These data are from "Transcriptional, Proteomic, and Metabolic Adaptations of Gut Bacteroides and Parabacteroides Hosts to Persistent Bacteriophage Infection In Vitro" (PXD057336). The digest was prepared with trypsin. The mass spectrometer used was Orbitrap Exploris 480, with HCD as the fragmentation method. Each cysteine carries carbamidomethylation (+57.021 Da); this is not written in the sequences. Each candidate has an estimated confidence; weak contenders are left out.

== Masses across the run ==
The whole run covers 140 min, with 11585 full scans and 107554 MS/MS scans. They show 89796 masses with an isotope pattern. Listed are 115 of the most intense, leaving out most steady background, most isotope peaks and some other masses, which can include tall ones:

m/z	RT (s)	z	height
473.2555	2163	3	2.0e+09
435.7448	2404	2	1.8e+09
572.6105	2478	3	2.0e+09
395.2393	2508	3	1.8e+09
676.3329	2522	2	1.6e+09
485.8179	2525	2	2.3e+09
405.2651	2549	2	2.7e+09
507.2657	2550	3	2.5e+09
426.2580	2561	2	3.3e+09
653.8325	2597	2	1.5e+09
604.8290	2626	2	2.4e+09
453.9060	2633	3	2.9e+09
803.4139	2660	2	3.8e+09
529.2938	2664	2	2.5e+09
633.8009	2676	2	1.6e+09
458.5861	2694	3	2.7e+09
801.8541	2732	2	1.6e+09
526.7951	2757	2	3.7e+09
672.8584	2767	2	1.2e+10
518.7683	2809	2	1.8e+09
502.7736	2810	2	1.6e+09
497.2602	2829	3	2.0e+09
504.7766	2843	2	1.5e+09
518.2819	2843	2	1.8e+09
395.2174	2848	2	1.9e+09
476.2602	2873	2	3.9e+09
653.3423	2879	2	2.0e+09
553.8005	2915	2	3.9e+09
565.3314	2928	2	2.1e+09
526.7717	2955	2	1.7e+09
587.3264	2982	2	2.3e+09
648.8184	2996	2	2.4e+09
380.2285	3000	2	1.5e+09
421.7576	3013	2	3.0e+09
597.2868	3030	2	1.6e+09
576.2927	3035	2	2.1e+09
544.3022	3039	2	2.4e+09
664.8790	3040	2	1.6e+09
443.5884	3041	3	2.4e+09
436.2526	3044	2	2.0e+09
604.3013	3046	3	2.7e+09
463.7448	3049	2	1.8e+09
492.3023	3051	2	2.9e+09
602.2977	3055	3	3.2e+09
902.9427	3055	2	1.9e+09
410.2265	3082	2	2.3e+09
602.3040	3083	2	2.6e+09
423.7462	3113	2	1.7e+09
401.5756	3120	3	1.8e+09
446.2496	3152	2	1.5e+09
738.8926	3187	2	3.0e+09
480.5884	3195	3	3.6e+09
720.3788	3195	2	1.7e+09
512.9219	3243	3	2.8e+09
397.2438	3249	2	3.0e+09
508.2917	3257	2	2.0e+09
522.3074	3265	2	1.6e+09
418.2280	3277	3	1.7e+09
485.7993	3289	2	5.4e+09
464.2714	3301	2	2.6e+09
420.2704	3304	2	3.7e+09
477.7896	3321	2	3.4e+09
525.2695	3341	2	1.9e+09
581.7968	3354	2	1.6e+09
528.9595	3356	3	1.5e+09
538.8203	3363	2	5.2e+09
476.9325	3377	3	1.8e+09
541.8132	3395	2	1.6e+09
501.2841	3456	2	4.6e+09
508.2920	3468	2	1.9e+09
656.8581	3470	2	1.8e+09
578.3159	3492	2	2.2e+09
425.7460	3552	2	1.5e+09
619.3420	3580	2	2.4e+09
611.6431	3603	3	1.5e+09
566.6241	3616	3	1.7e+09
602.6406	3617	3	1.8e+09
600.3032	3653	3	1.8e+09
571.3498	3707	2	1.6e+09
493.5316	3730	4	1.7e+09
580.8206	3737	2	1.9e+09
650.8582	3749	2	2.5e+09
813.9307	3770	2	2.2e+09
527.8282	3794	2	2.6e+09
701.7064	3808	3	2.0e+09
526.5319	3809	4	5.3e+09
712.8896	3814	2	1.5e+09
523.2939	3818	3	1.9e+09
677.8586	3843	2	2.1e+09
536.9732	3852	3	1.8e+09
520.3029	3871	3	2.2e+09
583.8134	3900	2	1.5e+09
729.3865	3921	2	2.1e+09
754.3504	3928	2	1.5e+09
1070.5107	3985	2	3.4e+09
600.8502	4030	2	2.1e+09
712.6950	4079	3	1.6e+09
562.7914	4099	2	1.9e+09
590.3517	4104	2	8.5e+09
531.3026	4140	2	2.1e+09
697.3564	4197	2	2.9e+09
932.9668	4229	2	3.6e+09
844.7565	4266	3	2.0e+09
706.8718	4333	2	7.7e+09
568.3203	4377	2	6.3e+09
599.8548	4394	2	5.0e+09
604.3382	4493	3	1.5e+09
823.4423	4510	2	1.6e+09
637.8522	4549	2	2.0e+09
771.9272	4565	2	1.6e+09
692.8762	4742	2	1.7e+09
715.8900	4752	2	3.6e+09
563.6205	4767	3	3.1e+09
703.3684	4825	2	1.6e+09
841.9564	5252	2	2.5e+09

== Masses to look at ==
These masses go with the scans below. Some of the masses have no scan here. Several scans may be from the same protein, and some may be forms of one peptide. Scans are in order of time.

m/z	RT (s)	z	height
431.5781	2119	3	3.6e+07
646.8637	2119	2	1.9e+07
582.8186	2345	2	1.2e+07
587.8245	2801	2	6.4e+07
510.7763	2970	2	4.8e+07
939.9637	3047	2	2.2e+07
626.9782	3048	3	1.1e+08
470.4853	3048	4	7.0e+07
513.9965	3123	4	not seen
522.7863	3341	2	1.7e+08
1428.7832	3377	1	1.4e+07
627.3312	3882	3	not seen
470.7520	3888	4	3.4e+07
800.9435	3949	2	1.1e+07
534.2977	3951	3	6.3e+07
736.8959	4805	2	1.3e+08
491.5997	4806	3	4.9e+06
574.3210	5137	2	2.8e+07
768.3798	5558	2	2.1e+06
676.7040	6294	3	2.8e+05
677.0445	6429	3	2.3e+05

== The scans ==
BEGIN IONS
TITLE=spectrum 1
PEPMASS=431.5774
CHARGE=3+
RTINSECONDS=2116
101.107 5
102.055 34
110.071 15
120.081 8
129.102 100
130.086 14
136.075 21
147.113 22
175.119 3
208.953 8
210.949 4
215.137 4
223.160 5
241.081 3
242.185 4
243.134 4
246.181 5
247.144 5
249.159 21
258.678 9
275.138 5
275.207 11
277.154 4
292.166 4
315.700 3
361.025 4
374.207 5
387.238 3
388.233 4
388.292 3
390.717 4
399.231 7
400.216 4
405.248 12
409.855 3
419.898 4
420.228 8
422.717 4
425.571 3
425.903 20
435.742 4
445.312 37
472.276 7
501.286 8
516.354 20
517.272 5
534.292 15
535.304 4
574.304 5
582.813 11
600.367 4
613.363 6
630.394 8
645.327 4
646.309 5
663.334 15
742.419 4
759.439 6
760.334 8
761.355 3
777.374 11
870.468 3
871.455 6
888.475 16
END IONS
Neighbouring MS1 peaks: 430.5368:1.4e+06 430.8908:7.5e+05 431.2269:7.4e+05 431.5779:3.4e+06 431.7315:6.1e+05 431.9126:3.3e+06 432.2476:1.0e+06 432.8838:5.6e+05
Fragment ions: 129.10 (y1-H2O), 445.31 (y4), 102.06 (E immonium), 147.11 (y1), 136.08 (Y immonium), 249.16 (YI-CO internal), 425.90 (precursor-NH3+++), 516.35 (y5), 888.48 (y8), 663.33 (b5), 534.29 (b4), 130.09 (y1-NH3), 405.25 (b3), 582.81 (y10++), 777.37 (b6), 275.21 (y2), 258.68 (y5++), 501.29 (y9++), 630.39 (y6), 759.44 (y7), 871.46 (y8-NH3), 613.36 (y6-NH3), 223.16 (y4++), 275.14 (b2-NH3), 646.31 (b5-NH3), 101.11 (a1), 574.30 (y10-NH3++), 277.15 (YI internal), 292.17 (b2), 243.13 (IE internal), 215.14 (IE-CO internal), 242.19 (LK internal), 645.33 (b5-H2O), 425.57 (precursor-H2O+++), 870.47 (y8-H2O), 315.70 (y6++), 388.29 (y3), 387.24 (b3-H2O)
Shortlist: {"KYIEENAGLKK": "confident"}
From: Alanine--tRNA ligase (alaS, A0AAQ0LNU2, Bacteroides intestinalis)

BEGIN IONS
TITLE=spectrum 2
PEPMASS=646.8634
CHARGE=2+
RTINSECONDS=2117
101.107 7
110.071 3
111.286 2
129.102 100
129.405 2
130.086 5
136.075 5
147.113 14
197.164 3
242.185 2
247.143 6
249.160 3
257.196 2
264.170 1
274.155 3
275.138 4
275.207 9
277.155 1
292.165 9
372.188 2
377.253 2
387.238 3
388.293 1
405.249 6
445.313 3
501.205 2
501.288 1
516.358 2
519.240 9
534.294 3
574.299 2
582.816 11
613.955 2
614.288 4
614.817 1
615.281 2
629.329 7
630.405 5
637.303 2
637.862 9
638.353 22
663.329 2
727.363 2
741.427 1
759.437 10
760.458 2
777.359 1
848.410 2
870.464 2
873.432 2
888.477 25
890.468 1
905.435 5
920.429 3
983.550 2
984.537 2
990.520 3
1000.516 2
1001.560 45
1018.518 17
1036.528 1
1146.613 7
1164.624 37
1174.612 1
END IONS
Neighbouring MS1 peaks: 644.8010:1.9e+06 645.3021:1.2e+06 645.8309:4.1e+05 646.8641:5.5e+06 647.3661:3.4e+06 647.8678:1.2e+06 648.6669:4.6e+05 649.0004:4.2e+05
The same neutral mass as scan 1, in a different charge state and at about the same time. Shared peaks include that scan's y1, y2, y3, y4, y7, y8, y9++ and y10++.
Fragment ions: 129.10 (y1-H2O), 1001.56 (y9), 1164.62 (y10), 888.48 (y8), 638.35 (precursor-NH3++), 1018.52 (b9), 147.11 (y1), 582.82 (y10++), 759.44 (y7), 292.17 (b2), 275.21 (y2), 637.86 (precursor-H2O++), 1146.61 (b10), 101.11 (a1), 405.25 (b3), 130.09 (y1-NH3), 136.08 (Y immonium), 905.44 (b8), 275.14 (b2-NH3), 274.16 (b2-H2O), 249.16 (YI-CO internal), 990.52 (a9), 387.24 (b3-H2O), 445.31 (y4), 534.29 (b4), 870.46 (y8-H2O), 848.41 (b7), 663.33 (b5), 1000.52 (b9-H2O), 242.19 (LK internal), 983.55 (y9-H2O), 984.54 (y9-NH3), 574.30 (y10-NH3++), 257.20 (y2-H2O), 377.25 (a3), 501.29 (y9++), 388.29 (y3), 264.17 (a2), 277.16 (YI internal), 741.43 (y7-H2O)
Shortlist: {"KYIEENAGLKK": "confident"}
From: Alanine--tRNA ligase (alaS, A0AAQ0LNU2, Bacteroides intestinalis)

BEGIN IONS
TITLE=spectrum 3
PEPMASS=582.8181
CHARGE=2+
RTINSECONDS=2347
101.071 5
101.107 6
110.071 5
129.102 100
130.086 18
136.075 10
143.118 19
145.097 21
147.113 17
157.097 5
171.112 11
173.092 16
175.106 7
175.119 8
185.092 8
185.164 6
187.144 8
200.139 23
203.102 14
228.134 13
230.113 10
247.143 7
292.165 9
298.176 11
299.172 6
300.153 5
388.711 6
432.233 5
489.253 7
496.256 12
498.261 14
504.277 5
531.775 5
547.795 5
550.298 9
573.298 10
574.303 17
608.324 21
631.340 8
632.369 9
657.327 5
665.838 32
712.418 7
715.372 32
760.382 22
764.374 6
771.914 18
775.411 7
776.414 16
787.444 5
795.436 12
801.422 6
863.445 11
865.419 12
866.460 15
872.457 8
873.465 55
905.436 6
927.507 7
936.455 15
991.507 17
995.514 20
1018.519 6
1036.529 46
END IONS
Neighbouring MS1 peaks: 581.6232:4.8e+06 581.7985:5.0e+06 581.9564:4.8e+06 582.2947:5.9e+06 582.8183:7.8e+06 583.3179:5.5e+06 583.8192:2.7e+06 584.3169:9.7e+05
Relative to scan 1, the neutral mass is about 128.09 Da lighter. Shared peaks include scan 1's b2 and y1. Shifted by that mass: that scan's y7 to 631.34 (y6 here), y8 to 760.38 (y7 here).
Fragment ions: 129.10 (y1-H2O), 873.47 (y8), 1036.53 (y9), 760.38 (y7), 130.09 (y1-NH3), 574.30 (precursor-NH3++), 147.11 (y1), 136.08 (Y immonium), 292.17 (b2), 631.34 (y6), 1018.52 (b9), 905.44 (b8), 101.11 (a1)
Shortlist: {"KYIEENAGLK": "confident"}
From: Alanine--tRNA ligase (alaS, A0AAQ0LNU2, Bacteroides intestinalis)
Likely also present: AVEAYKESLR (2+), giving 171.11 (b2), 175.12 (y1), 300.15 (b3), 504.28 (y4), 632.37 (y5), 795.44 (y6), 991.51 (b9), 995.51 (y8)

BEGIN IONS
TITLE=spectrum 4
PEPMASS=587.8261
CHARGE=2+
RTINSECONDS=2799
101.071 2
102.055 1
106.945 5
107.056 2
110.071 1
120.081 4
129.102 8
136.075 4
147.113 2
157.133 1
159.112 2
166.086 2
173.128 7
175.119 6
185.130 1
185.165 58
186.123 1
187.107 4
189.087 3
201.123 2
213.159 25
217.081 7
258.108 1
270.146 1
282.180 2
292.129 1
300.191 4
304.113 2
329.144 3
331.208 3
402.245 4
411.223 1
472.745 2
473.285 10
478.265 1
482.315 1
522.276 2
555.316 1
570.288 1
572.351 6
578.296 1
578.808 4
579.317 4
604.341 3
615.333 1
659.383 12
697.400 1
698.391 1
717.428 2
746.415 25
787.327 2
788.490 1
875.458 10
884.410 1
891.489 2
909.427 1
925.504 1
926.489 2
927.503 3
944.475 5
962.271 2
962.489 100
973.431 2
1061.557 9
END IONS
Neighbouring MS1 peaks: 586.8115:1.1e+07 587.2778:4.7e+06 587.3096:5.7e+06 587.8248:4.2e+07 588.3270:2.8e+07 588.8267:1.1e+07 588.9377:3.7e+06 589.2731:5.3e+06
Fragment ions: 962.49 (y10), 185.17 (a2), 213.16 (b2), 746.42 (y8), 659.38 (y7), 875.46 (y9), 473.29 (y5), 1061.56 (y11), 217.08 (SE internal), 175.12 (y1), 572.35 (y6), 944.48 (y10-H2O), 402.25 (y4), 300.19 (b3), 187.11 (VS internal), 189.09 (SE-CO internal), 331.21 (y3), 472.75 (y10-H2O++), 159.11 (VS-CO internal), 304.11 (SES internal), 282.18 (b3-H2O), 522.28 (y11-H2O++), 411.22 (b4-H2O), 102.06 (E immonium)
Shortlist: {"IVSESSVAAGVR": "confident"}
From: Alanine--tRNA ligase (alaS, A0AAQ0LNU2, Bacteroides intestinalis)

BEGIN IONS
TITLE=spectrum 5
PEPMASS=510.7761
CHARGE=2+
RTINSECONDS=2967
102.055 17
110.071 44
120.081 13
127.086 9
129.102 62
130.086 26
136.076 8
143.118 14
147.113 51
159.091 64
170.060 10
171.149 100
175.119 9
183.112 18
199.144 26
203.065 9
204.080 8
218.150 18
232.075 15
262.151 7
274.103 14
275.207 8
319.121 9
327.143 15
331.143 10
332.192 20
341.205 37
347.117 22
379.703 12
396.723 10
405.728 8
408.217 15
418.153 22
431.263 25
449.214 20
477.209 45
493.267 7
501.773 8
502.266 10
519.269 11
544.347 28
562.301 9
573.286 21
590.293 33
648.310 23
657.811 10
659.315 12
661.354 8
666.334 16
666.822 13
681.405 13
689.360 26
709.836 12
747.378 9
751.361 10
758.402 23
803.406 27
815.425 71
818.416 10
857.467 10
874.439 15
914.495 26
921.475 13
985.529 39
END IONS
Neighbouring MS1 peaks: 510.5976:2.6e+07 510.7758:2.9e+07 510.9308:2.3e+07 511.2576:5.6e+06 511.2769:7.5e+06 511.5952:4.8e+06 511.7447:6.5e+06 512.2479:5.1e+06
Fragment ions: 129.10 (y1-H2O), 147.11 (y1), 477.21 (b4), 110.07 (H immonium), 341.21 (y6++), 590.29 (b5), 544.35 (y5), 803.41 (b7), 689.36 (b6), 130.09 (y1-NH3), 431.26 (y4), 332.19 (y3), 449.21 (a4), 183.11 (a2), 218.15 (y2), 102.06 (E immonium), 874.44 (b8), 681.41 (y6), 502.27 (precursor-NH3++), 396.72 (y7-H2O++), 562.30 (a5), 405.73 (y7++), 501.77 (precursor-H2O++)
Shortlist: {"[Gln->pyro-Glu]-QVEHLVNAK": "confident"}
From: Alanine--tRNA ligase (alaS, A0AAQ0LNU2, Bacteroides intestinalis)
Likely also present: SDAVEASWR (2+), giving 175.12 (y1), 203.07 (b2), 274.10 (b3), 519.27 (y4), 648.31 (y5), 747.38 (y6), 818.42 (y7)

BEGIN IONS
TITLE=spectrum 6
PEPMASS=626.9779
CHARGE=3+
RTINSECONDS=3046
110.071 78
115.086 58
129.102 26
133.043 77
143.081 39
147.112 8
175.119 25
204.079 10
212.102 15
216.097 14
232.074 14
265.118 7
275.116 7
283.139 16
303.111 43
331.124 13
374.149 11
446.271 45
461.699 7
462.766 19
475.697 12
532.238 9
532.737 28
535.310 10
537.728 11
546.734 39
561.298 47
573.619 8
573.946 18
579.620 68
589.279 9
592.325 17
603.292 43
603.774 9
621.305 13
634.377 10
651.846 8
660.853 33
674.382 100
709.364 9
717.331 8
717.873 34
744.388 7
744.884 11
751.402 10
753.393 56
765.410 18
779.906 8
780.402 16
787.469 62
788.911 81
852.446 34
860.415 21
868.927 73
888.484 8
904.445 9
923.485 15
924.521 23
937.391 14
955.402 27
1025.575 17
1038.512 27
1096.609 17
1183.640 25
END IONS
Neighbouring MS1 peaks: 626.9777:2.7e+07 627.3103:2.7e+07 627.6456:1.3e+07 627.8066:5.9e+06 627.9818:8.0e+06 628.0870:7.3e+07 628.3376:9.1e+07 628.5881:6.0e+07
Fragment ions: 674.38 (y6), 788.91 (y15++), 110.07 (H immonium), 133.04 (C(cam) immonium), 868.93 (y16++), 579.62 (y16+++), 787.47 (y7), 115.09 (a2), 753.39 (y14++), 561.30 (y5), 446.27 (y4), 303.11 (b3), 143.08 (b2), 546.73 (b11++), 717.87 (y13++), 660.85 (y12++), 955.40 (b10), 175.12 (y1), 1183.64 (y11), 924.52 (y8), 860.42 (y16-NH3++), 462.77 (y8++), 1096.61 (y10), 1025.58 (y9), 592.33 (y11++), 780.40 (y15-NH3++), 232.07 (AC internal), 937.39 (b10-H2O), 621.31 (precursor-NH3+++), 744.88 (y14-NH3++), 374.15 (b4), 537.73 (b11-H2O++), 204.08 (AC-CO internal), 904.45 (y17++), 709.36 (y13-NH3++), 779.91 (y15-H2O++), 717.33 (b14++), 651.85 (y12-H2O++), 744.39 (y14-H2O++), 275.12 (a3)
Shortlist: {"AACAANHSATHLLDSALR": "confident"}
From: Alanine--tRNA ligase (alaS, A0AAQ0LNU2, Bacteroides intestinalis)

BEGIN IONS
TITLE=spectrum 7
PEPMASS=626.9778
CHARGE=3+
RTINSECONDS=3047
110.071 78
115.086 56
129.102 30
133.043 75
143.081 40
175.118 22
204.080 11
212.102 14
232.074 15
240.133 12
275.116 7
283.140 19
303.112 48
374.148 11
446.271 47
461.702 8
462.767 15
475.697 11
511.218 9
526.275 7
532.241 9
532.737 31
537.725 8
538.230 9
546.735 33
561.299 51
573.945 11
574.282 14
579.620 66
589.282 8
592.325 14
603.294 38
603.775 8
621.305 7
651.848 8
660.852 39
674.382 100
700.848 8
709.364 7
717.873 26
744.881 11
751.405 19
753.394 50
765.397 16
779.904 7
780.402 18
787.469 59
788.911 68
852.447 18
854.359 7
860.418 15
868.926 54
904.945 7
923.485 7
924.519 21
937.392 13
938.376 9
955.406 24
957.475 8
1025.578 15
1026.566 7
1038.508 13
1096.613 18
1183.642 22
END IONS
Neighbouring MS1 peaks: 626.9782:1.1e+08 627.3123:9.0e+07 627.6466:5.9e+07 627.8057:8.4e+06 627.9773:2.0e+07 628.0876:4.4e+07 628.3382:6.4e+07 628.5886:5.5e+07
Same precursor as scan 6 and at about the same time. Shared peaks include scan 6's y11, y11++, y12++, y13++, y14++, y15++, y16++ and y16+++.
Fragment ions: 674.38 (y6), 110.07 (H immonium), 133.04 (C(cam) immonium), 788.91 (y15++), 579.62 (y16+++), 787.47 (y7), 115.09 (a2), 868.93 (y16++), 561.30 (y5), 753.39 (y14++), 303.11 (b3), 446.27 (y4), 143.08 (b2), 660.85 (y12++), 546.74 (b11++), 717.87 (y13++), 955.41 (b10), 175.12 (y1), 1183.64 (y11), 924.52 (y8), 1096.61 (y10), 780.40 (y15-NH3++), 462.77 (y8++), 860.42 (y16-NH3++), 232.07 (AC internal), 1025.58 (y9), 592.33 (y11++), 937.39 (b10-H2O), 204.08 (AC-CO internal), 374.15 (b4), 744.88 (y14-NH3++), 538.23 (b11-H2O++ 13C), 938.38 (b10-NH3), 651.85 (y12-H2O++), 537.73 (b11-H2O++), 779.90 (y15-H2O++), 275.12 (a3), 709.36 (y13-NH3++), 526.28 (y15+++), 854.36 (b9), 621.31 (precursor-NH3+++)
Shortlist: {"AACAANHSATHLLDSALR": "confident"}
From: Alanine--tRNA ligase (alaS, A0AAQ0LNU2, Bacteroides intestinalis)

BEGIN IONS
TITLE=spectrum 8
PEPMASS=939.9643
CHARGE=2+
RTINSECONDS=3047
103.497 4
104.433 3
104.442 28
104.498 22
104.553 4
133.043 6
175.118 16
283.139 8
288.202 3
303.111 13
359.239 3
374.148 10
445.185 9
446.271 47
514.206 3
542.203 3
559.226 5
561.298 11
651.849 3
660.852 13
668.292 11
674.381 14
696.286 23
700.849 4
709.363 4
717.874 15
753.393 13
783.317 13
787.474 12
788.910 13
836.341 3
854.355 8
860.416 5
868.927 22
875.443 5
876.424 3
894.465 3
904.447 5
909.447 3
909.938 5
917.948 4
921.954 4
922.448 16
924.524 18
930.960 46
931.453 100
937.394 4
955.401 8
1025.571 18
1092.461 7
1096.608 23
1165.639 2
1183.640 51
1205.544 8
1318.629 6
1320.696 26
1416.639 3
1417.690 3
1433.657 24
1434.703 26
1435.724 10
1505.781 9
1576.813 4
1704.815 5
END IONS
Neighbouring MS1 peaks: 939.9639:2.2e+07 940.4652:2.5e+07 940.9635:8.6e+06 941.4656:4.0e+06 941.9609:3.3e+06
The same neutral mass as scan 6, in a different charge state and at about the same time. Shared peaks include that scan's y10, y11, y12++, y13++, y14++, y15++, y16++ and y17++.
Fragment ions: 931.45 (precursor-NH3++), 1183.64 (y11), 446.27 (y4), 930.96 (precursor-H2O++), 1320.70 (y12), 1433.66 (b14), 1096.61 (y10), 696.29 (b7), 868.93 (y16++), 924.52 (y8), 1025.57 (y9), 175.12 (y1), 717.87 (y13++), 674.38 (y6), 303.11 (b3), 660.85 (y12++), 788.91 (y15++), 783.32 (b8), 753.39 (y14++), 561.30 (y5), 668.29 (a7), 374.15 (b4), 445.19 (b5), 1505.78 (y14), 854.36 (b9), 1205.54 (b12), 955.40 (b10), 1092.46 (b11), 133.04 (C(cam) immonium), 1318.63 (b13), 860.42 (y16-NH3++), 559.23 (b6), 904.45 (y17++), 1704.82 (b17), 1576.81 (y15), 937.39 (b10-H2O), 709.36 (y13-NH3++), 836.34 (b9-H2O), 1416.64 (b14-NH3), 651.85 (y12-H2O++), 359.24 (y3), 542.20 (b6-NH3), 288.20 (y2), 1165.64 (y11-H2O)
Shortlist: {"AACAANHSATHLLDSALR": "confident"}
From: Alanine--tRNA ligase (alaS, A0AAQ0LNU2, Bacteroides intestinalis)

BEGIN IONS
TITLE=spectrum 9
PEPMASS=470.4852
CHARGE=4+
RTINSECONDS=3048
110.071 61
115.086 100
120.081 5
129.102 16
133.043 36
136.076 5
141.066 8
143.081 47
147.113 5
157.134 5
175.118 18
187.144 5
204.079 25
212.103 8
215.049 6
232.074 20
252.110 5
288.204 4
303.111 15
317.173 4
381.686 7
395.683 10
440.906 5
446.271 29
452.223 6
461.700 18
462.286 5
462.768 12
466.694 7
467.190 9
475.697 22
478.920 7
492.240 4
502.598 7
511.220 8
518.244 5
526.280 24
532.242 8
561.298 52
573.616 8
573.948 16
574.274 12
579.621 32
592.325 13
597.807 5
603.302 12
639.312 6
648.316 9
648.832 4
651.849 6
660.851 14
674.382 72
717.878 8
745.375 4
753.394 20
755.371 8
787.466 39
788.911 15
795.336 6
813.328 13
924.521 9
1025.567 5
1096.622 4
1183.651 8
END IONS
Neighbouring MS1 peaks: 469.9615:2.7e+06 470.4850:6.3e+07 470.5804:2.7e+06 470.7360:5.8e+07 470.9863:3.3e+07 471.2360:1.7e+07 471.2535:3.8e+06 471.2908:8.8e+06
The same neutral mass as scan 7, in a different charge state and at about the same time. Shared peaks include that scan's y11, y11++, y12++, y13++, y14++, y15++, y15+++ and y16+++.
Fragment ions: 115.09 (a2), 674.38 (y6), 110.07 (H immonium), 561.30 (y5), 143.08 (b2), 787.47 (y7), 133.04 (C(cam) immonium), 579.62 (y16+++), 446.27 (y4), 204.08 (AC-CO internal), 526.28 (y15+++), 232.07 (AC internal), 753.39 (y14++), 175.12 (y1), 788.91 (y15++), 303.11 (b3), 660.85 (y12++), 592.33 (y11++), 462.77 (y8++), 603.30 (y17+++), 924.52 (y8), 717.88 (y13++), 1183.65 (y11), 502.60 (y14+++), 478.92 (y13+++), 651.85 (y12-H2O++), 440.91 (y12+++), 252.11 (NH internal), 1025.57 (y9), 288.20 (y2), 1096.62 (y10)
Shortlist: {"AACAANHSATHLLDSALR": "confident"}
From: Alanine--tRNA ligase (alaS, A0AAQ0LNU2, Bacteroides intestinalis)

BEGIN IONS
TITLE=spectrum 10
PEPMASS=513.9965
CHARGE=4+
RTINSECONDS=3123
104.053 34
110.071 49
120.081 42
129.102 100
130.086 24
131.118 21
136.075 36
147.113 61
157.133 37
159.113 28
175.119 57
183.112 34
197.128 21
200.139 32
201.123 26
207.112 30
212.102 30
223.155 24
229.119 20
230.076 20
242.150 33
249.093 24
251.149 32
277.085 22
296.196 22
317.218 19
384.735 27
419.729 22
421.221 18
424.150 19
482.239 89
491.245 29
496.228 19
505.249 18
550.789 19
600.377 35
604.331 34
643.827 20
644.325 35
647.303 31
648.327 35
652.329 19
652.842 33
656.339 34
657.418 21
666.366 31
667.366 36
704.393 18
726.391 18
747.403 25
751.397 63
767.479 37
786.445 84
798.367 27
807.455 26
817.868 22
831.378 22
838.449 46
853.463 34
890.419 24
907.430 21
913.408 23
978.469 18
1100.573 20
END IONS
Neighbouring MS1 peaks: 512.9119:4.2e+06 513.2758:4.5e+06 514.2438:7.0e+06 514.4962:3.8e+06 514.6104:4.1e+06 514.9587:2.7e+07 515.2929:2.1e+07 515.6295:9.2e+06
Fragment ions: 175.12 (y1), 110.07 (H immonium), 648.33 (y5), 104.05 (M immonium), 647.30 (y17+++), 747.40 (y6), 913.41 (y16-NH3++), 817.87 (y14++), 907.43 (y7), 978.47 (y8)
Shortlist: {"LPAHPEAPMMACVDTEKR": "fairly confident"}
From: Alanine--tRNA ligase (alaS, A0AAQ0LNU2, Bacteroides intestinalis)

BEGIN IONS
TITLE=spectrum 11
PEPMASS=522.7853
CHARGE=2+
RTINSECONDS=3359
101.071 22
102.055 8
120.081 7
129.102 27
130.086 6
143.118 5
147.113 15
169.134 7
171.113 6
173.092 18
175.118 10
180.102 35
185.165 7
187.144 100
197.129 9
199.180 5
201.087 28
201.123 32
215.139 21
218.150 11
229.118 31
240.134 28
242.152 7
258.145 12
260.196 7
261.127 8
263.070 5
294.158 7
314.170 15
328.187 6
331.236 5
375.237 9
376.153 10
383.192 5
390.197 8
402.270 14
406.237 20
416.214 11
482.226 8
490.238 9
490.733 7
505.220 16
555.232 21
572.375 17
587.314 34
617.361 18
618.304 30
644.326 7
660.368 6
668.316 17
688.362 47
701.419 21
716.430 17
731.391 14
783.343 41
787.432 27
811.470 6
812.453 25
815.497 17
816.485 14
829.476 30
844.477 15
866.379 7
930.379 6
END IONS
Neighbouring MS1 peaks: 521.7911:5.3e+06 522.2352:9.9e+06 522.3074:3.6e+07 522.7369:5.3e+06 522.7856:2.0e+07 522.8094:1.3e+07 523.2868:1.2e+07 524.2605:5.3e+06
Fragment ions: 688.36 (y6), 587.31 (y5), 240.13 (b3-H2O), 787.43 (y7), 258.15 (b3), 175.12 (y1), 375.24 (y3), 294.16 (y5++)
Shortlist: {"GSLVTPDSLR": "confident"}
From: Alanine--tRNA ligase (alaS, A0AAQ0LNU2, Bacteroides intestinalis)
Likely also present: TLQEGIALAK (2+), giving 147.11 (y1), 215.14 (b2), 218.15 (y2), 331.24 (y3), 402.27 (y4), 572.38 (y6), 701.42 (y7), 829.48 (y8)

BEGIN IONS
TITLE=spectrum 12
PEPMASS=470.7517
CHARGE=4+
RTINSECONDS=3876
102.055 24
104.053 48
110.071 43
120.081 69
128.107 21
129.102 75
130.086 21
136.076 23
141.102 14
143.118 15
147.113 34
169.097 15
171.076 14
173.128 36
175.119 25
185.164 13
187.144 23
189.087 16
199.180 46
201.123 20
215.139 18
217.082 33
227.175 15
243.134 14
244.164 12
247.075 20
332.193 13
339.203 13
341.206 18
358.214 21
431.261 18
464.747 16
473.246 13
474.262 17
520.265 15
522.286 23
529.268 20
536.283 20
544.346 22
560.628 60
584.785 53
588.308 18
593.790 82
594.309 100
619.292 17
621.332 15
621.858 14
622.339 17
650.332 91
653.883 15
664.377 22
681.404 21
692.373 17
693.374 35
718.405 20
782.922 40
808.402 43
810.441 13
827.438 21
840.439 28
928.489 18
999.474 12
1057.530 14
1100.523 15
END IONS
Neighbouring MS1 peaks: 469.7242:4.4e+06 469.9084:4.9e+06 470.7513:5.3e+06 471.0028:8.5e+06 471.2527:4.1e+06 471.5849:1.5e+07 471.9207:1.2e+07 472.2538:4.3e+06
Relative to scan 5, this peptide measures about 859.44 Da heavier. Shared peaks include that scan's y1, y3, y4, y5, y6 and y6++.
Fragment ions: 594.31 (y15+++), 129.10 (y1-H2O), 560.63 (y14+++), 110.07 (H immonium), 782.92 (y13++), 173.13 (a2), 147.11 (y1), 840.44 (y14++), 102.06 (E immonium), 522.29 (y13+++), 664.38 (y6-NH3), 544.35 (y5), 130.09 (y1-NH3), 681.40 (y6), 718.41 (y12++), 201.12 (b2), 341.21 (y6++), 431.26 (y4), 653.88 (y11++), 810.44 (y7), 332.19 (y3)
Shortlist: {"VTDEEIRQVEHLVNAK": "confident"}
From: Alanine--tRNA ligase (alaS, A0AAQ0LNU2, Bacteroides intestinalis)
Likely also present: LLEETYKDFVR (3+), giving 175.12 (y1), 227.18 (b2), 536.28 (y4), 827.44 (y6), 928.49 (y7), 1057.53 (y8)

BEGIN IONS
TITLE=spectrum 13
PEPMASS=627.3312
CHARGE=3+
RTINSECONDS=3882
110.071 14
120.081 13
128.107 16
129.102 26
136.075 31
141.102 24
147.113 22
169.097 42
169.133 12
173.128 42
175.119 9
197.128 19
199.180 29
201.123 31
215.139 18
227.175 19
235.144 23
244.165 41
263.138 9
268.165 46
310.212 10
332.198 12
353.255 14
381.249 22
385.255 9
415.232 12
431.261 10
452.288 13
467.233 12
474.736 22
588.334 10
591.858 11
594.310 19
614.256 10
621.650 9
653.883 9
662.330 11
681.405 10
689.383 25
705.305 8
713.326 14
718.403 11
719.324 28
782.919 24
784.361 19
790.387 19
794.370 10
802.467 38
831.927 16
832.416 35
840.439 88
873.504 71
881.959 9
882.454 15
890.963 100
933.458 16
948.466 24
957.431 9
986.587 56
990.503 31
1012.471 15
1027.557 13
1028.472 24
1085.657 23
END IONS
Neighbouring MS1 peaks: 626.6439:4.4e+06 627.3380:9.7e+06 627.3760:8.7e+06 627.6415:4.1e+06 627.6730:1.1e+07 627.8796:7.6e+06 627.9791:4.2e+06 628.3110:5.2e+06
Same neutral mass as scan 12, in a different charge state and at about the same time. Recurring here: that scan's y1, y4, y6, y11++, y12++, y13++, y14++ and y15+++.
Fragment ions: 890.96 (y15++), 840.44 (y14++), 173.13 (a2), 201.12 (b2), 129.10 (y1-H2O), 782.92 (y13++), 147.11 (y1), 594.31 (y15+++), 831.93 (b14++), 882.45 (y15-NH3++), 110.07 (H immonium), 718.40 (y12++), 588.33 (y10-H2O++), 431.26 (y4), 681.41 (y6), 881.96 (y15-H2O++), 653.88 (y11++)
Shortlist: {"VTDEEIRQVEHLVNAK": "confident"}
From: Alanine--tRNA ligase (alaS, A0AAQ0LNU2, Bacteroides intestinalis)

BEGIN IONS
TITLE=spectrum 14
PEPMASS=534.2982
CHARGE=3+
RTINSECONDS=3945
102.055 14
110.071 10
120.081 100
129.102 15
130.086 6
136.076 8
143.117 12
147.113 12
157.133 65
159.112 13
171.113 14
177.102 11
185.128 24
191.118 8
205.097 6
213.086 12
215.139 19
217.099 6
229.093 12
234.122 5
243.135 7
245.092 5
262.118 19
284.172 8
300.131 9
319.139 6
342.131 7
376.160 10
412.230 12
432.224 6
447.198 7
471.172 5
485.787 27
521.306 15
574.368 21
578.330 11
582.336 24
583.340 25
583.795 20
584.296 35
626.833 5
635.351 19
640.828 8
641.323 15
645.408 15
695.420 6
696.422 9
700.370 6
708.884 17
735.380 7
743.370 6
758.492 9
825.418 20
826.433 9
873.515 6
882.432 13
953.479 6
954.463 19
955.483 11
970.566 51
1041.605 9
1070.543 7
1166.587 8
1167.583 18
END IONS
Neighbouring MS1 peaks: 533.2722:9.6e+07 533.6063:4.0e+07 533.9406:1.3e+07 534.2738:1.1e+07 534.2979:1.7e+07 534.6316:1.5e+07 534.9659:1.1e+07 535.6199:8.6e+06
Fragment ions: 120.08 (F immonium), 157.13 (a2), 970.57 (y9), 485.79 (y9++), 185.13 (b2), 574.37 (y5), 262.12 (FN internal), 635.35 (y12++), 215.14 (TI internal), 1167.58 (b12-H2O), 708.88 (y13++), 129.10 (y1-H2O), 645.41 (y6), 521.31 (y10++), 213.09 (PD internal), 229.09 (NN internal), 147.11 (y1), 578.33 (y11++), 376.16 (FNN internal), 1041.61 (y10), 758.49 (y7), 300.13 (NNA internal), 447.20 (FNNA internal), 873.52 (y8), 130.09 (y1-NH3), 700.37 (y13-NH3++), 626.83 (y12-NH3++), 234.12 (FN-CO internal)
Shortlist: {"ALFNNAPDLAGTIRK": "confident"}
From: Alanine--tRNA ligase (alaS, A0AAQ0LNU2, Bacteroides intestinalis)
Likely also present: IGFNPDEEIGLGAHK (3+), giving 171.11 (b2), 284.17 (y2), 412.23 (y4), 432.22 (b4), 582.34 (y6), 695.42 (y7)

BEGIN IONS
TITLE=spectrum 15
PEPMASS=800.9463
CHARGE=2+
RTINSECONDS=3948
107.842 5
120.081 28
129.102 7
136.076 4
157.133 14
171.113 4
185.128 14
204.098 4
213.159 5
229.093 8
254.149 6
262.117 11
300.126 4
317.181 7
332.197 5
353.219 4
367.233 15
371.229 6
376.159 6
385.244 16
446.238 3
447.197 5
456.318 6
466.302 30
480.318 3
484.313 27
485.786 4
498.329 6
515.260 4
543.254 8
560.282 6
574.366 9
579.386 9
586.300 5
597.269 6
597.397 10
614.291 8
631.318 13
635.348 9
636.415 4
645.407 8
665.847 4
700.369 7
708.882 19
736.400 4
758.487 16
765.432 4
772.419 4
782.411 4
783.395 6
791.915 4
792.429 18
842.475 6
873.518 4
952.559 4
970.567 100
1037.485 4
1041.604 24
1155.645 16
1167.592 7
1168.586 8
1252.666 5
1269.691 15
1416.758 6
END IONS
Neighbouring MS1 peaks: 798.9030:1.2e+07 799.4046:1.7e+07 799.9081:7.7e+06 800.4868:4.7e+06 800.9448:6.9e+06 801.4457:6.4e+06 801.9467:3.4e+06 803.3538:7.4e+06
Same neutral mass as scan 14, in a different charge state and at about the same time. Recurring here: that scan's y6, y7, y8, y9, y9++, y10, y12++ and y13++.
Fragment ions: 970.57 (y9), 120.08 (F immonium), 1041.60 (y10), 708.88 (y13++), 792.43 (precursor-NH3++), 1155.65 (y11), 758.49 (y7), 1269.69 (y12), 185.13 (b2), 157.13 (a2), 631.32 (b6), 262.12 (FN internal), 635.35 (y12++), 574.37 (y5), 229.09 (NN internal), 645.41 (y6), 614.29 (b6-NH3), 543.25 (b5-NH3), 129.10 (y1-H2O), 700.37 (y13-NH3++), 376.16 (FNN internal), 560.28 (b5), 1416.76 (y13), 447.20 (FNNA internal), 332.20 (b3), 1252.67 (y12-NH3), 952.56 (y9-H2O), 485.79 (y9++), 873.52 (y8), 446.24 (b4)
Shortlist: {"ALFNNAPDLAGTIRK": "confident"}
From: Alanine--tRNA ligase (alaS, A0AAQ0LNU2, Bacteroides intestinalis)

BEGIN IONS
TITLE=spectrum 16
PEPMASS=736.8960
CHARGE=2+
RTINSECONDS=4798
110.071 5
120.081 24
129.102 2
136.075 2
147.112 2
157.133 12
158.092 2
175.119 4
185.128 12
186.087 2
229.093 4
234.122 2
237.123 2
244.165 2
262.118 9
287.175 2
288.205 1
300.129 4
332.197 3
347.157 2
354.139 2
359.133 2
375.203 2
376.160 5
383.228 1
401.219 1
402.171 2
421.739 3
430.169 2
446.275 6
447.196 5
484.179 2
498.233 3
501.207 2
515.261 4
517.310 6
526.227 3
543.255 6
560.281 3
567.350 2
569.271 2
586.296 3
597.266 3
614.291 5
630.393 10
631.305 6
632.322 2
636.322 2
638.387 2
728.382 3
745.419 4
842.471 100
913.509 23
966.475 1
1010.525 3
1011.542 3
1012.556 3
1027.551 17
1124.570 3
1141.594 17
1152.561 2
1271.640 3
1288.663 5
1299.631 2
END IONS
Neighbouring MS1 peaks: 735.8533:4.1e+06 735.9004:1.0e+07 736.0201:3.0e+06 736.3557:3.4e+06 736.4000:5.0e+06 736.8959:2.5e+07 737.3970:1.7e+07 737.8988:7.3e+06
Relative to scan 14, this peptide measures about 128.10 Da lighter. Shared peaks include scan 14's b2. Shifted by that mass: scan 14's y5 to 446.28 (y4 here), y6 to 517.31 (y5 here), y7 to 630.39 (y6 here), y8 to 745.42 (y7 here), y9 to 842.47 (y8 here).
Fragment ions: 842.47 (y8), 120.08 (F immonium), 913.51 (y9), 1027.55 (y10), 1141.59 (y11), 157.13 (a2), 185.13 (b2), 630.39 (y6), 262.12 (FN internal), 543.26 (b5-NH3), 446.28 (y4), 517.31 (y5), 376.16 (FNN internal), 1288.66 (y12), 614.29 (b6-NH3), 447.20 (FNNA internal), 175.12 (y1), 229.09 (NN internal), 300.13 (NNA internal), 745.42 (y7), 1124.57 (y11-NH3), 332.20 (b3), 560.28 (b5), 421.74 (y8++), 1271.64 (y12-NH3), 1010.53 (y10-NH3), 186.09 (NA internal), 636.32 (y12-NH3++), 158.09 (y1-NH3), 375.20 (LFN internal), 234.12 (FN-CO internal), 288.21 (y2)
Shortlist: {"ALFNNAPDLAGTIR": "confident"}
From: Alanine--tRNA ligase (alaS, A0AAQ0LNU2, Bacteroides intestinalis)

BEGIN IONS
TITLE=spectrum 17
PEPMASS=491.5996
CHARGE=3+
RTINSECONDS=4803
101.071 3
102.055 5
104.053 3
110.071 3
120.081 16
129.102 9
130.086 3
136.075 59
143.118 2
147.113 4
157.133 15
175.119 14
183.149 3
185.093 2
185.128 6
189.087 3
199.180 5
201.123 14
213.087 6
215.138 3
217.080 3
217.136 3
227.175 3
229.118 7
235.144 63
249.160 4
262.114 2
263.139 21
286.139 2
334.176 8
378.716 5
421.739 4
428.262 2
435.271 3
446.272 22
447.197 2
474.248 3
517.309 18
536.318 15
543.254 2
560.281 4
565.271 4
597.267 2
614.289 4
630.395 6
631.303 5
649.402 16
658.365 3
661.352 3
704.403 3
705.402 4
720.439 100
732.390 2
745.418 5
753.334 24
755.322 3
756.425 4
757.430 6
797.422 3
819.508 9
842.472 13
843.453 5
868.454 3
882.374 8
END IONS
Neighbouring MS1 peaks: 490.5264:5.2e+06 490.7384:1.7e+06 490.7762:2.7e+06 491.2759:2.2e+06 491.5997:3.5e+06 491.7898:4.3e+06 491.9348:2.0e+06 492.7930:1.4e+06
The same neutral mass as scan 16, in a different charge state and at about the same time. The peaks in common include that scan's b5, y1, y4, y5, y6, y7, y8 and y8++.
Fragment ions: 446.27 (y4), 517.31 (y5), 120.08 (F immonium), 157.13 (a2), 175.12 (y1), 842.47 (y8), 185.13 (b2), 630.40 (y6), 745.42 (y7), 560.28 (b5), 421.74 (y8++), 614.29 (b6-NH3), 543.25 (b5-NH3), 447.20 (FNNA internal), 428.26 (y4-H2O)
Shortlist: {"ALFNNAPDLAGTIR": "confident"}
From: Alanine--tRNA ligase (alaS, A0AAQ0LNU2, Bacteroides intestinalis)
Likely also present: YVALTFLR (2+), giving 263.14 (b2), 334.18 (b3), 435.27 (y3), 536.32 (y4), 649.40 (y5), 720.44 (y6), 819.51 (y7)

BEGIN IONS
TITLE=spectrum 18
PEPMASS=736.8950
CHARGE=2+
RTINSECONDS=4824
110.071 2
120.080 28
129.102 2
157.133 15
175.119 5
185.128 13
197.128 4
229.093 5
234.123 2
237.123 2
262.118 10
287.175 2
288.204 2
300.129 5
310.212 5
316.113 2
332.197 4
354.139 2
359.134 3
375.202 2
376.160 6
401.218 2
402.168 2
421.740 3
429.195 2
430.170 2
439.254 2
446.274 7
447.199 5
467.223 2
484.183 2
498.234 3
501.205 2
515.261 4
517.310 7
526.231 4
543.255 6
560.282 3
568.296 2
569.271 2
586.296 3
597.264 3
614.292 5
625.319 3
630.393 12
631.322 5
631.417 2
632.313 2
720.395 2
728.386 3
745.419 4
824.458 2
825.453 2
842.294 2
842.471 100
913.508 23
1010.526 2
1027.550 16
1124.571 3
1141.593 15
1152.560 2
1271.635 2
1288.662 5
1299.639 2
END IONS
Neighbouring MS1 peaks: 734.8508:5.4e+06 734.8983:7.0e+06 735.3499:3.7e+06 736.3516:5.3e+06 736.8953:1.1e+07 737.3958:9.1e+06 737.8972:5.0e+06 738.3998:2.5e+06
Same neutral mass as scan 17, in a different charge state and at about the same time. The peaks in common include that scan's b5, y1, y4, y5, y6, y7, y8 and y8++.
Fragment ions: 842.47 (y8), 120.08 (F immonium), 913.51 (y9), 1027.55 (y10), 1141.59 (y11), 157.13 (a2), 185.13 (b2), 630.39 (y6), 262.12 (FN internal), 517.31 (y5), 446.27 (y4), 543.26 (b5-NH3), 376.16 (FNN internal), 1288.66 (y12), 175.12 (y1), 229.09 (NN internal), 614.29 (b6-NH3), 631.32 (b6), 300.13 (NNA internal), 447.20 (FNNA internal), 745.42 (y7), 332.20 (b3), 1124.57 (y11-NH3), 560.28 (b5), 421.74 (y8++), 1271.64 (y12-NH3), 1010.53 (y10-NH3), 825.45 (y8-NH3), 375.20 (LFN internal), 824.46 (y8-H2O), 288.20 (y2), 234.12 (FN-CO internal)
Shortlist: {"ALFNNAPDLAGTIR": "confident"}
From: Alanine--tRNA ligase (alaS, A0AAQ0LNU2, Bacteroides intestinalis)

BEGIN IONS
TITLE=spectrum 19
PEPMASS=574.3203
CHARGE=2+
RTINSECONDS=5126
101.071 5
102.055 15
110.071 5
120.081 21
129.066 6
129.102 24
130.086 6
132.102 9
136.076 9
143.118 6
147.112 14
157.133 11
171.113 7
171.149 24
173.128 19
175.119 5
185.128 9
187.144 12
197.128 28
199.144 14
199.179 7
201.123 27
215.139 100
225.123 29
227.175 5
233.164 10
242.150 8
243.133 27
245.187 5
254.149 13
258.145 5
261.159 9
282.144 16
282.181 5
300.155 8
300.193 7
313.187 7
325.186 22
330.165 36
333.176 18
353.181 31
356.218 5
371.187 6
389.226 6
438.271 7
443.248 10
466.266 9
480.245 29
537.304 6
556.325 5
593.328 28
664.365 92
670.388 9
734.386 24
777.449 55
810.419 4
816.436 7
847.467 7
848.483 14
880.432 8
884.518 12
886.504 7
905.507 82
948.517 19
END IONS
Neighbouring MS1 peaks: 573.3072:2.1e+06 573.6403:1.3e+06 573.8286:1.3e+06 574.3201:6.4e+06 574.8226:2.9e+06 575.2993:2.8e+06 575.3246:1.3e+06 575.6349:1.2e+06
Fragment ions: 215.14 (a2), 664.37 (y6), 905.51 (y9), 777.45 (y7), 353.18 (b4-H2O), 480.25 (y4), 225.12 (b2-H2O), 593.33 (y5), 243.13 (b2), 129.10 (y1-H2O), 120.08 (F immonium), 333.18 (y3), 282.14 (b3-H2O), 102.06 (a1), 147.11 (y1), 848.48 (y8), 157.13 (AI-CO internal), 233.16 (LF-CO internal), 466.27 (b5-H2O), 185.13 (AI internal), 261.16 (LF internal), 300.16 (b3), 242.15 (LGA internal), 171.11 (LG internal), 313.19 (GAIA internal), 129.07 (GA internal), 389.23 (y7++), 537.30 (b6-H2O), 130.09 (y1-NH3), 143.12 (LG-CO internal), 101.07 (GA-CO internal), 258.15 (y2-H2O)
Shortlist: {"ELGAIALFGEK": "confident"}
From: Alanine--tRNA ligase (alaS, A0AAQ0LNU2, Bacteroides intestinalis)

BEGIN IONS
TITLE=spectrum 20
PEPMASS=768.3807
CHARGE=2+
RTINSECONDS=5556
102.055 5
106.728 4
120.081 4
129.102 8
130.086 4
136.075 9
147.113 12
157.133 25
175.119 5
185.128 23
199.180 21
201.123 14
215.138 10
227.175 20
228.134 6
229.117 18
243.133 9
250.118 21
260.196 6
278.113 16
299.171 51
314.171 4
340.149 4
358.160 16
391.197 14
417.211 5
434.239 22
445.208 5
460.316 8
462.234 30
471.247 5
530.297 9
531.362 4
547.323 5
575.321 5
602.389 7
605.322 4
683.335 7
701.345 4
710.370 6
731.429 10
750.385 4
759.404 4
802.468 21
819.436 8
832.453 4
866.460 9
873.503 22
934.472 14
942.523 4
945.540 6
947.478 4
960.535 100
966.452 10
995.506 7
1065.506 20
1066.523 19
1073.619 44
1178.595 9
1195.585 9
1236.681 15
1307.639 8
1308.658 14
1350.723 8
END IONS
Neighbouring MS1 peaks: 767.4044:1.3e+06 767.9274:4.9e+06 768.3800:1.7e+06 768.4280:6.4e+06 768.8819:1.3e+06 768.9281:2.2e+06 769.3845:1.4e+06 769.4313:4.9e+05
Fragment ions: 1065.51 (y9), 229.12 (b2), 358.16 (b3), 201.12 (a2), 934.47 (y8), 147.11 (y1), 1178.60 (y10), 129.10 (y1-H2O), 819.44 (y7), 1307.64 (y11), 260.20 (y2), 102.06 (E immonium), 471.25 (b4), 340.15 (b3-H2O), 130.09 (y1-NH3)
Shortlist: {"VEELMDTIEDTLK": "confident"}
From: Alanine--tRNA ligase (alaS, A0AAQ0LNU2, Bacteroides intestinalis)
Likely also present: ALNYISAAEAASLIK (2+), giving 185.13 (b2), 299.17 (b3), 462.23 (b4), 575.32 (b5), 602.39 (y6), 731.43 (y7), 802.47 (y8), 873.50 (y9), 960.54 (y10), 1073.62 (y11), 1236.68 (y12), 1350.72 (y13)

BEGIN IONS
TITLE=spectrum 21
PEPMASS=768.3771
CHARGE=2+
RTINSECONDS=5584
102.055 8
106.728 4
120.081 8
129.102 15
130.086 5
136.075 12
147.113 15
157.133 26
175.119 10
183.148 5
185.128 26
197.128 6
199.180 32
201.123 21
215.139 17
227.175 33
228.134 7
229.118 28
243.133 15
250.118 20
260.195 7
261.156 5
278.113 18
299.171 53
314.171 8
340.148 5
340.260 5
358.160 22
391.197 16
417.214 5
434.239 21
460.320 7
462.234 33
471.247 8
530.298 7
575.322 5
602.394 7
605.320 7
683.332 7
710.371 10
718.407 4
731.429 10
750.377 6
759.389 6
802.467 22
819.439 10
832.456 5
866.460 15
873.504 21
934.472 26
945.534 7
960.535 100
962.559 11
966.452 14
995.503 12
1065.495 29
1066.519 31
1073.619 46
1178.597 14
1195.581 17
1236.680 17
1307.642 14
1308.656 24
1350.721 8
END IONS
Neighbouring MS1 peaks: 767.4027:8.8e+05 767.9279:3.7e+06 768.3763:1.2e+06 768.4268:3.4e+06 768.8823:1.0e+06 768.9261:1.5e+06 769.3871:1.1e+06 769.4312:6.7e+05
Same precursor as scan 20 and at about the same time. Shared peaks include scan 20's b4, y1, y2, y7, y8, y9, y10 and y11.
Fragment ions: 1065.50 (y9), 229.12 (b2), 934.47 (y8), 358.16 (b3), 201.12 (a2), 147.11 (y1), 129.10 (y1-H2O), 1178.60 (y10), 1307.64 (y11), 819.44 (y7), 102.06 (E immonium), 471.25 (b4), 605.32 (y5), 260.20 (y2), 759.39 (precursor-H2O++), 130.09 (y1-NH3), 340.15 (b3-H2O), 718.41 (y6)
Shortlist: {"VEELMDTIEDTLK": "confident"}
From: Alanine--tRNA ligase (alaS, A0AAQ0LNU2, Bacteroides intestinalis)
Likely also present: ALNYISAAEAASLIK (2+), giving 185.13 (b2), 299.17 (b3), 462.23 (b4), 575.32 (b5), 731.43 (y7), 802.47 (y8), 873.50 (y9), 960.54 (y10), 1073.62 (y11), 1236.68 (y12), 1350.72 (y13)

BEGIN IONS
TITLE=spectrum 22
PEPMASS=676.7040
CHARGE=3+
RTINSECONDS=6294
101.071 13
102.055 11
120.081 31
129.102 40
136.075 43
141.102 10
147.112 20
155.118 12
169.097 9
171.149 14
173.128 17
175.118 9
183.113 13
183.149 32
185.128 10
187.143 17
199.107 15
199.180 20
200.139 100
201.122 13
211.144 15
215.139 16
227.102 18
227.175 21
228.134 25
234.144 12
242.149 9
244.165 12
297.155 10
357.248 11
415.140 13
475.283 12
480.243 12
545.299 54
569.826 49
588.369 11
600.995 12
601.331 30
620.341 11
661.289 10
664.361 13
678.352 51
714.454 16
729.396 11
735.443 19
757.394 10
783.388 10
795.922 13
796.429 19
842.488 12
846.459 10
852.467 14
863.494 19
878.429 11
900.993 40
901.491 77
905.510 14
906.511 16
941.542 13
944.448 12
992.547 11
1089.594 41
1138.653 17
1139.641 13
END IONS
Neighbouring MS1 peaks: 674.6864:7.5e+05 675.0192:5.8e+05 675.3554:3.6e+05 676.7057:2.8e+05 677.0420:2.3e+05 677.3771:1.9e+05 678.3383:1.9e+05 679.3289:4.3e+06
Relative to scan 19, the neutral mass is about 880.46 Da heavier. The peaks in common include that scan's y1, y4, y6 and y9.
Fragment ions: 200.14 (a2), 901.49 (y17++ 13C), 900.99 (y17++), 129.10 (y1-H2O), 120.08 (F immonium), 228.13 (b2), 147.11 (y1), 796.43 (y15++ 13C), 906.51 (y9 13C), 852.47 (y16++), 905.51 (y9), 664.36 (y6), 795.92 (y15++), 480.24 (y4), 601.00 (y17+++), 102.06 (E immonium), 242.15 (LGA internal)
Shortlist: {"NIPIEDAKELGAIALFGEK": "fairly confident"}
From: Alanine--tRNA ligase (alaS, A0AAQ0LNU2, Bacteroides intestinalis)
Likely also present: VVKDLNGLTPEQFLAAVSK (3+), giving 234.14 (y2), 475.28 (y5), 588.37 (y6), 735.44 (y7), 863.49 (y8), 1089.59 (y10)

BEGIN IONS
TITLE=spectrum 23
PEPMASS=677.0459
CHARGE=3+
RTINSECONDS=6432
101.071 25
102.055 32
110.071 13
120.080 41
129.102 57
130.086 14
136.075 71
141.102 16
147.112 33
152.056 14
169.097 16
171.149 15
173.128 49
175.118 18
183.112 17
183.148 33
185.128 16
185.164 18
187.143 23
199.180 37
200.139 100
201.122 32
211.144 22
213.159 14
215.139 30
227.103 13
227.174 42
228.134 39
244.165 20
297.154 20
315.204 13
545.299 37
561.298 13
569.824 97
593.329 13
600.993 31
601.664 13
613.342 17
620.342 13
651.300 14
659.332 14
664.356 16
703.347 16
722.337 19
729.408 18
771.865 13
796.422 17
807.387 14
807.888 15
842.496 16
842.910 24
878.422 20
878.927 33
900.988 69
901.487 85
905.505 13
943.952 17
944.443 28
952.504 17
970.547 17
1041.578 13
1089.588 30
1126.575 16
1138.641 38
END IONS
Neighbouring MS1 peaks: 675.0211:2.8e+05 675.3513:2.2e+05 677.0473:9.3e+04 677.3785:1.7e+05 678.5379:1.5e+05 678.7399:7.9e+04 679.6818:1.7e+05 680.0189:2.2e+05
Fragment ions: 200.14 (a2), 901.49 (y17++ 13C), 900.99 (y17++), 129.10 (y1-H2O), 120.08 (F immonium), 228.13 (b2), 147.11 (y1), 102.06 (E immonium), 600.99 (y17+++), 664.36 (y6), 130.09 (y1-NH3), 593.33 (y5), 905.51 (y9)
Shortlist: {"NIPIEDAKELGAIALFGEK as its M+1 isotope": "leaning"}
From: Alanine--tRNA ligase (alaS, A0AAQ0LNU2, Bacteroides intestinalis), if the peptide is right

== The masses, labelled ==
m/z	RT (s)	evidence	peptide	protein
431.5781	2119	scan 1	KYIEENAGLKK	alaS
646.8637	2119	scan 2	KYIEENAGLKK	alaS
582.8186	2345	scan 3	KYIEENAGLK	alaS
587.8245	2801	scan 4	IVSESSVAAGVR	alaS
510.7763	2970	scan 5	[Gln->pyro-Glu]-QVEHLVNAK	alaS
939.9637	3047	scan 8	AACAANHSATHLLDSALR	alaS
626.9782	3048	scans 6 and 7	AACAANHSATHLLDSALR	alaS
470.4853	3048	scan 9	AACAANHSATHLLDSALR	alaS
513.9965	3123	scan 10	LPAHPEAPMMACVDTEKR	alaS
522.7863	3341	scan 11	GSLVTPDSLR	alaS
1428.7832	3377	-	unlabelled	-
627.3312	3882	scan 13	VTDEEIRQVEHLVNAK	alaS
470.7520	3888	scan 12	VTDEEIRQVEHLVNAK	alaS
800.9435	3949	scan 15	ALFNNAPDLAGTIRK	alaS
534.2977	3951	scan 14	ALFNNAPDLAGTIRK	alaS
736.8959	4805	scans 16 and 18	ALFNNAPDLAGTIR	alaS
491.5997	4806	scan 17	ALFNNAPDLAGTIR	alaS
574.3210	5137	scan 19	ELGAIALFGEK	alaS
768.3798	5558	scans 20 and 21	VEELMDTIEDTLK	alaS
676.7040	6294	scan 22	NIPIEDAKELGAIALFGEK	alaS
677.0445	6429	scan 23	NIPIEDAKELGAIALFGEK as its M+1 isotope (uncertain)	alaS, if the peptide is right

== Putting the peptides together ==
- Scans 1, 2, 3, 4, 5, 6, 7, 8, 9, 10, 11, 12, 13, 14, 15, 16, 17, 18, 19, 20, 21 and 22: 13 peptides of Alanine--tRNA ligase (alaS, A0AAQ0LNU2, Bacteroides intestinalis). These scans cover residues 539-574, 585-594, 603-618, 630-648, 681-692, 702-714 and 718-742 of its 872 residues. Scan 23 may belong here too.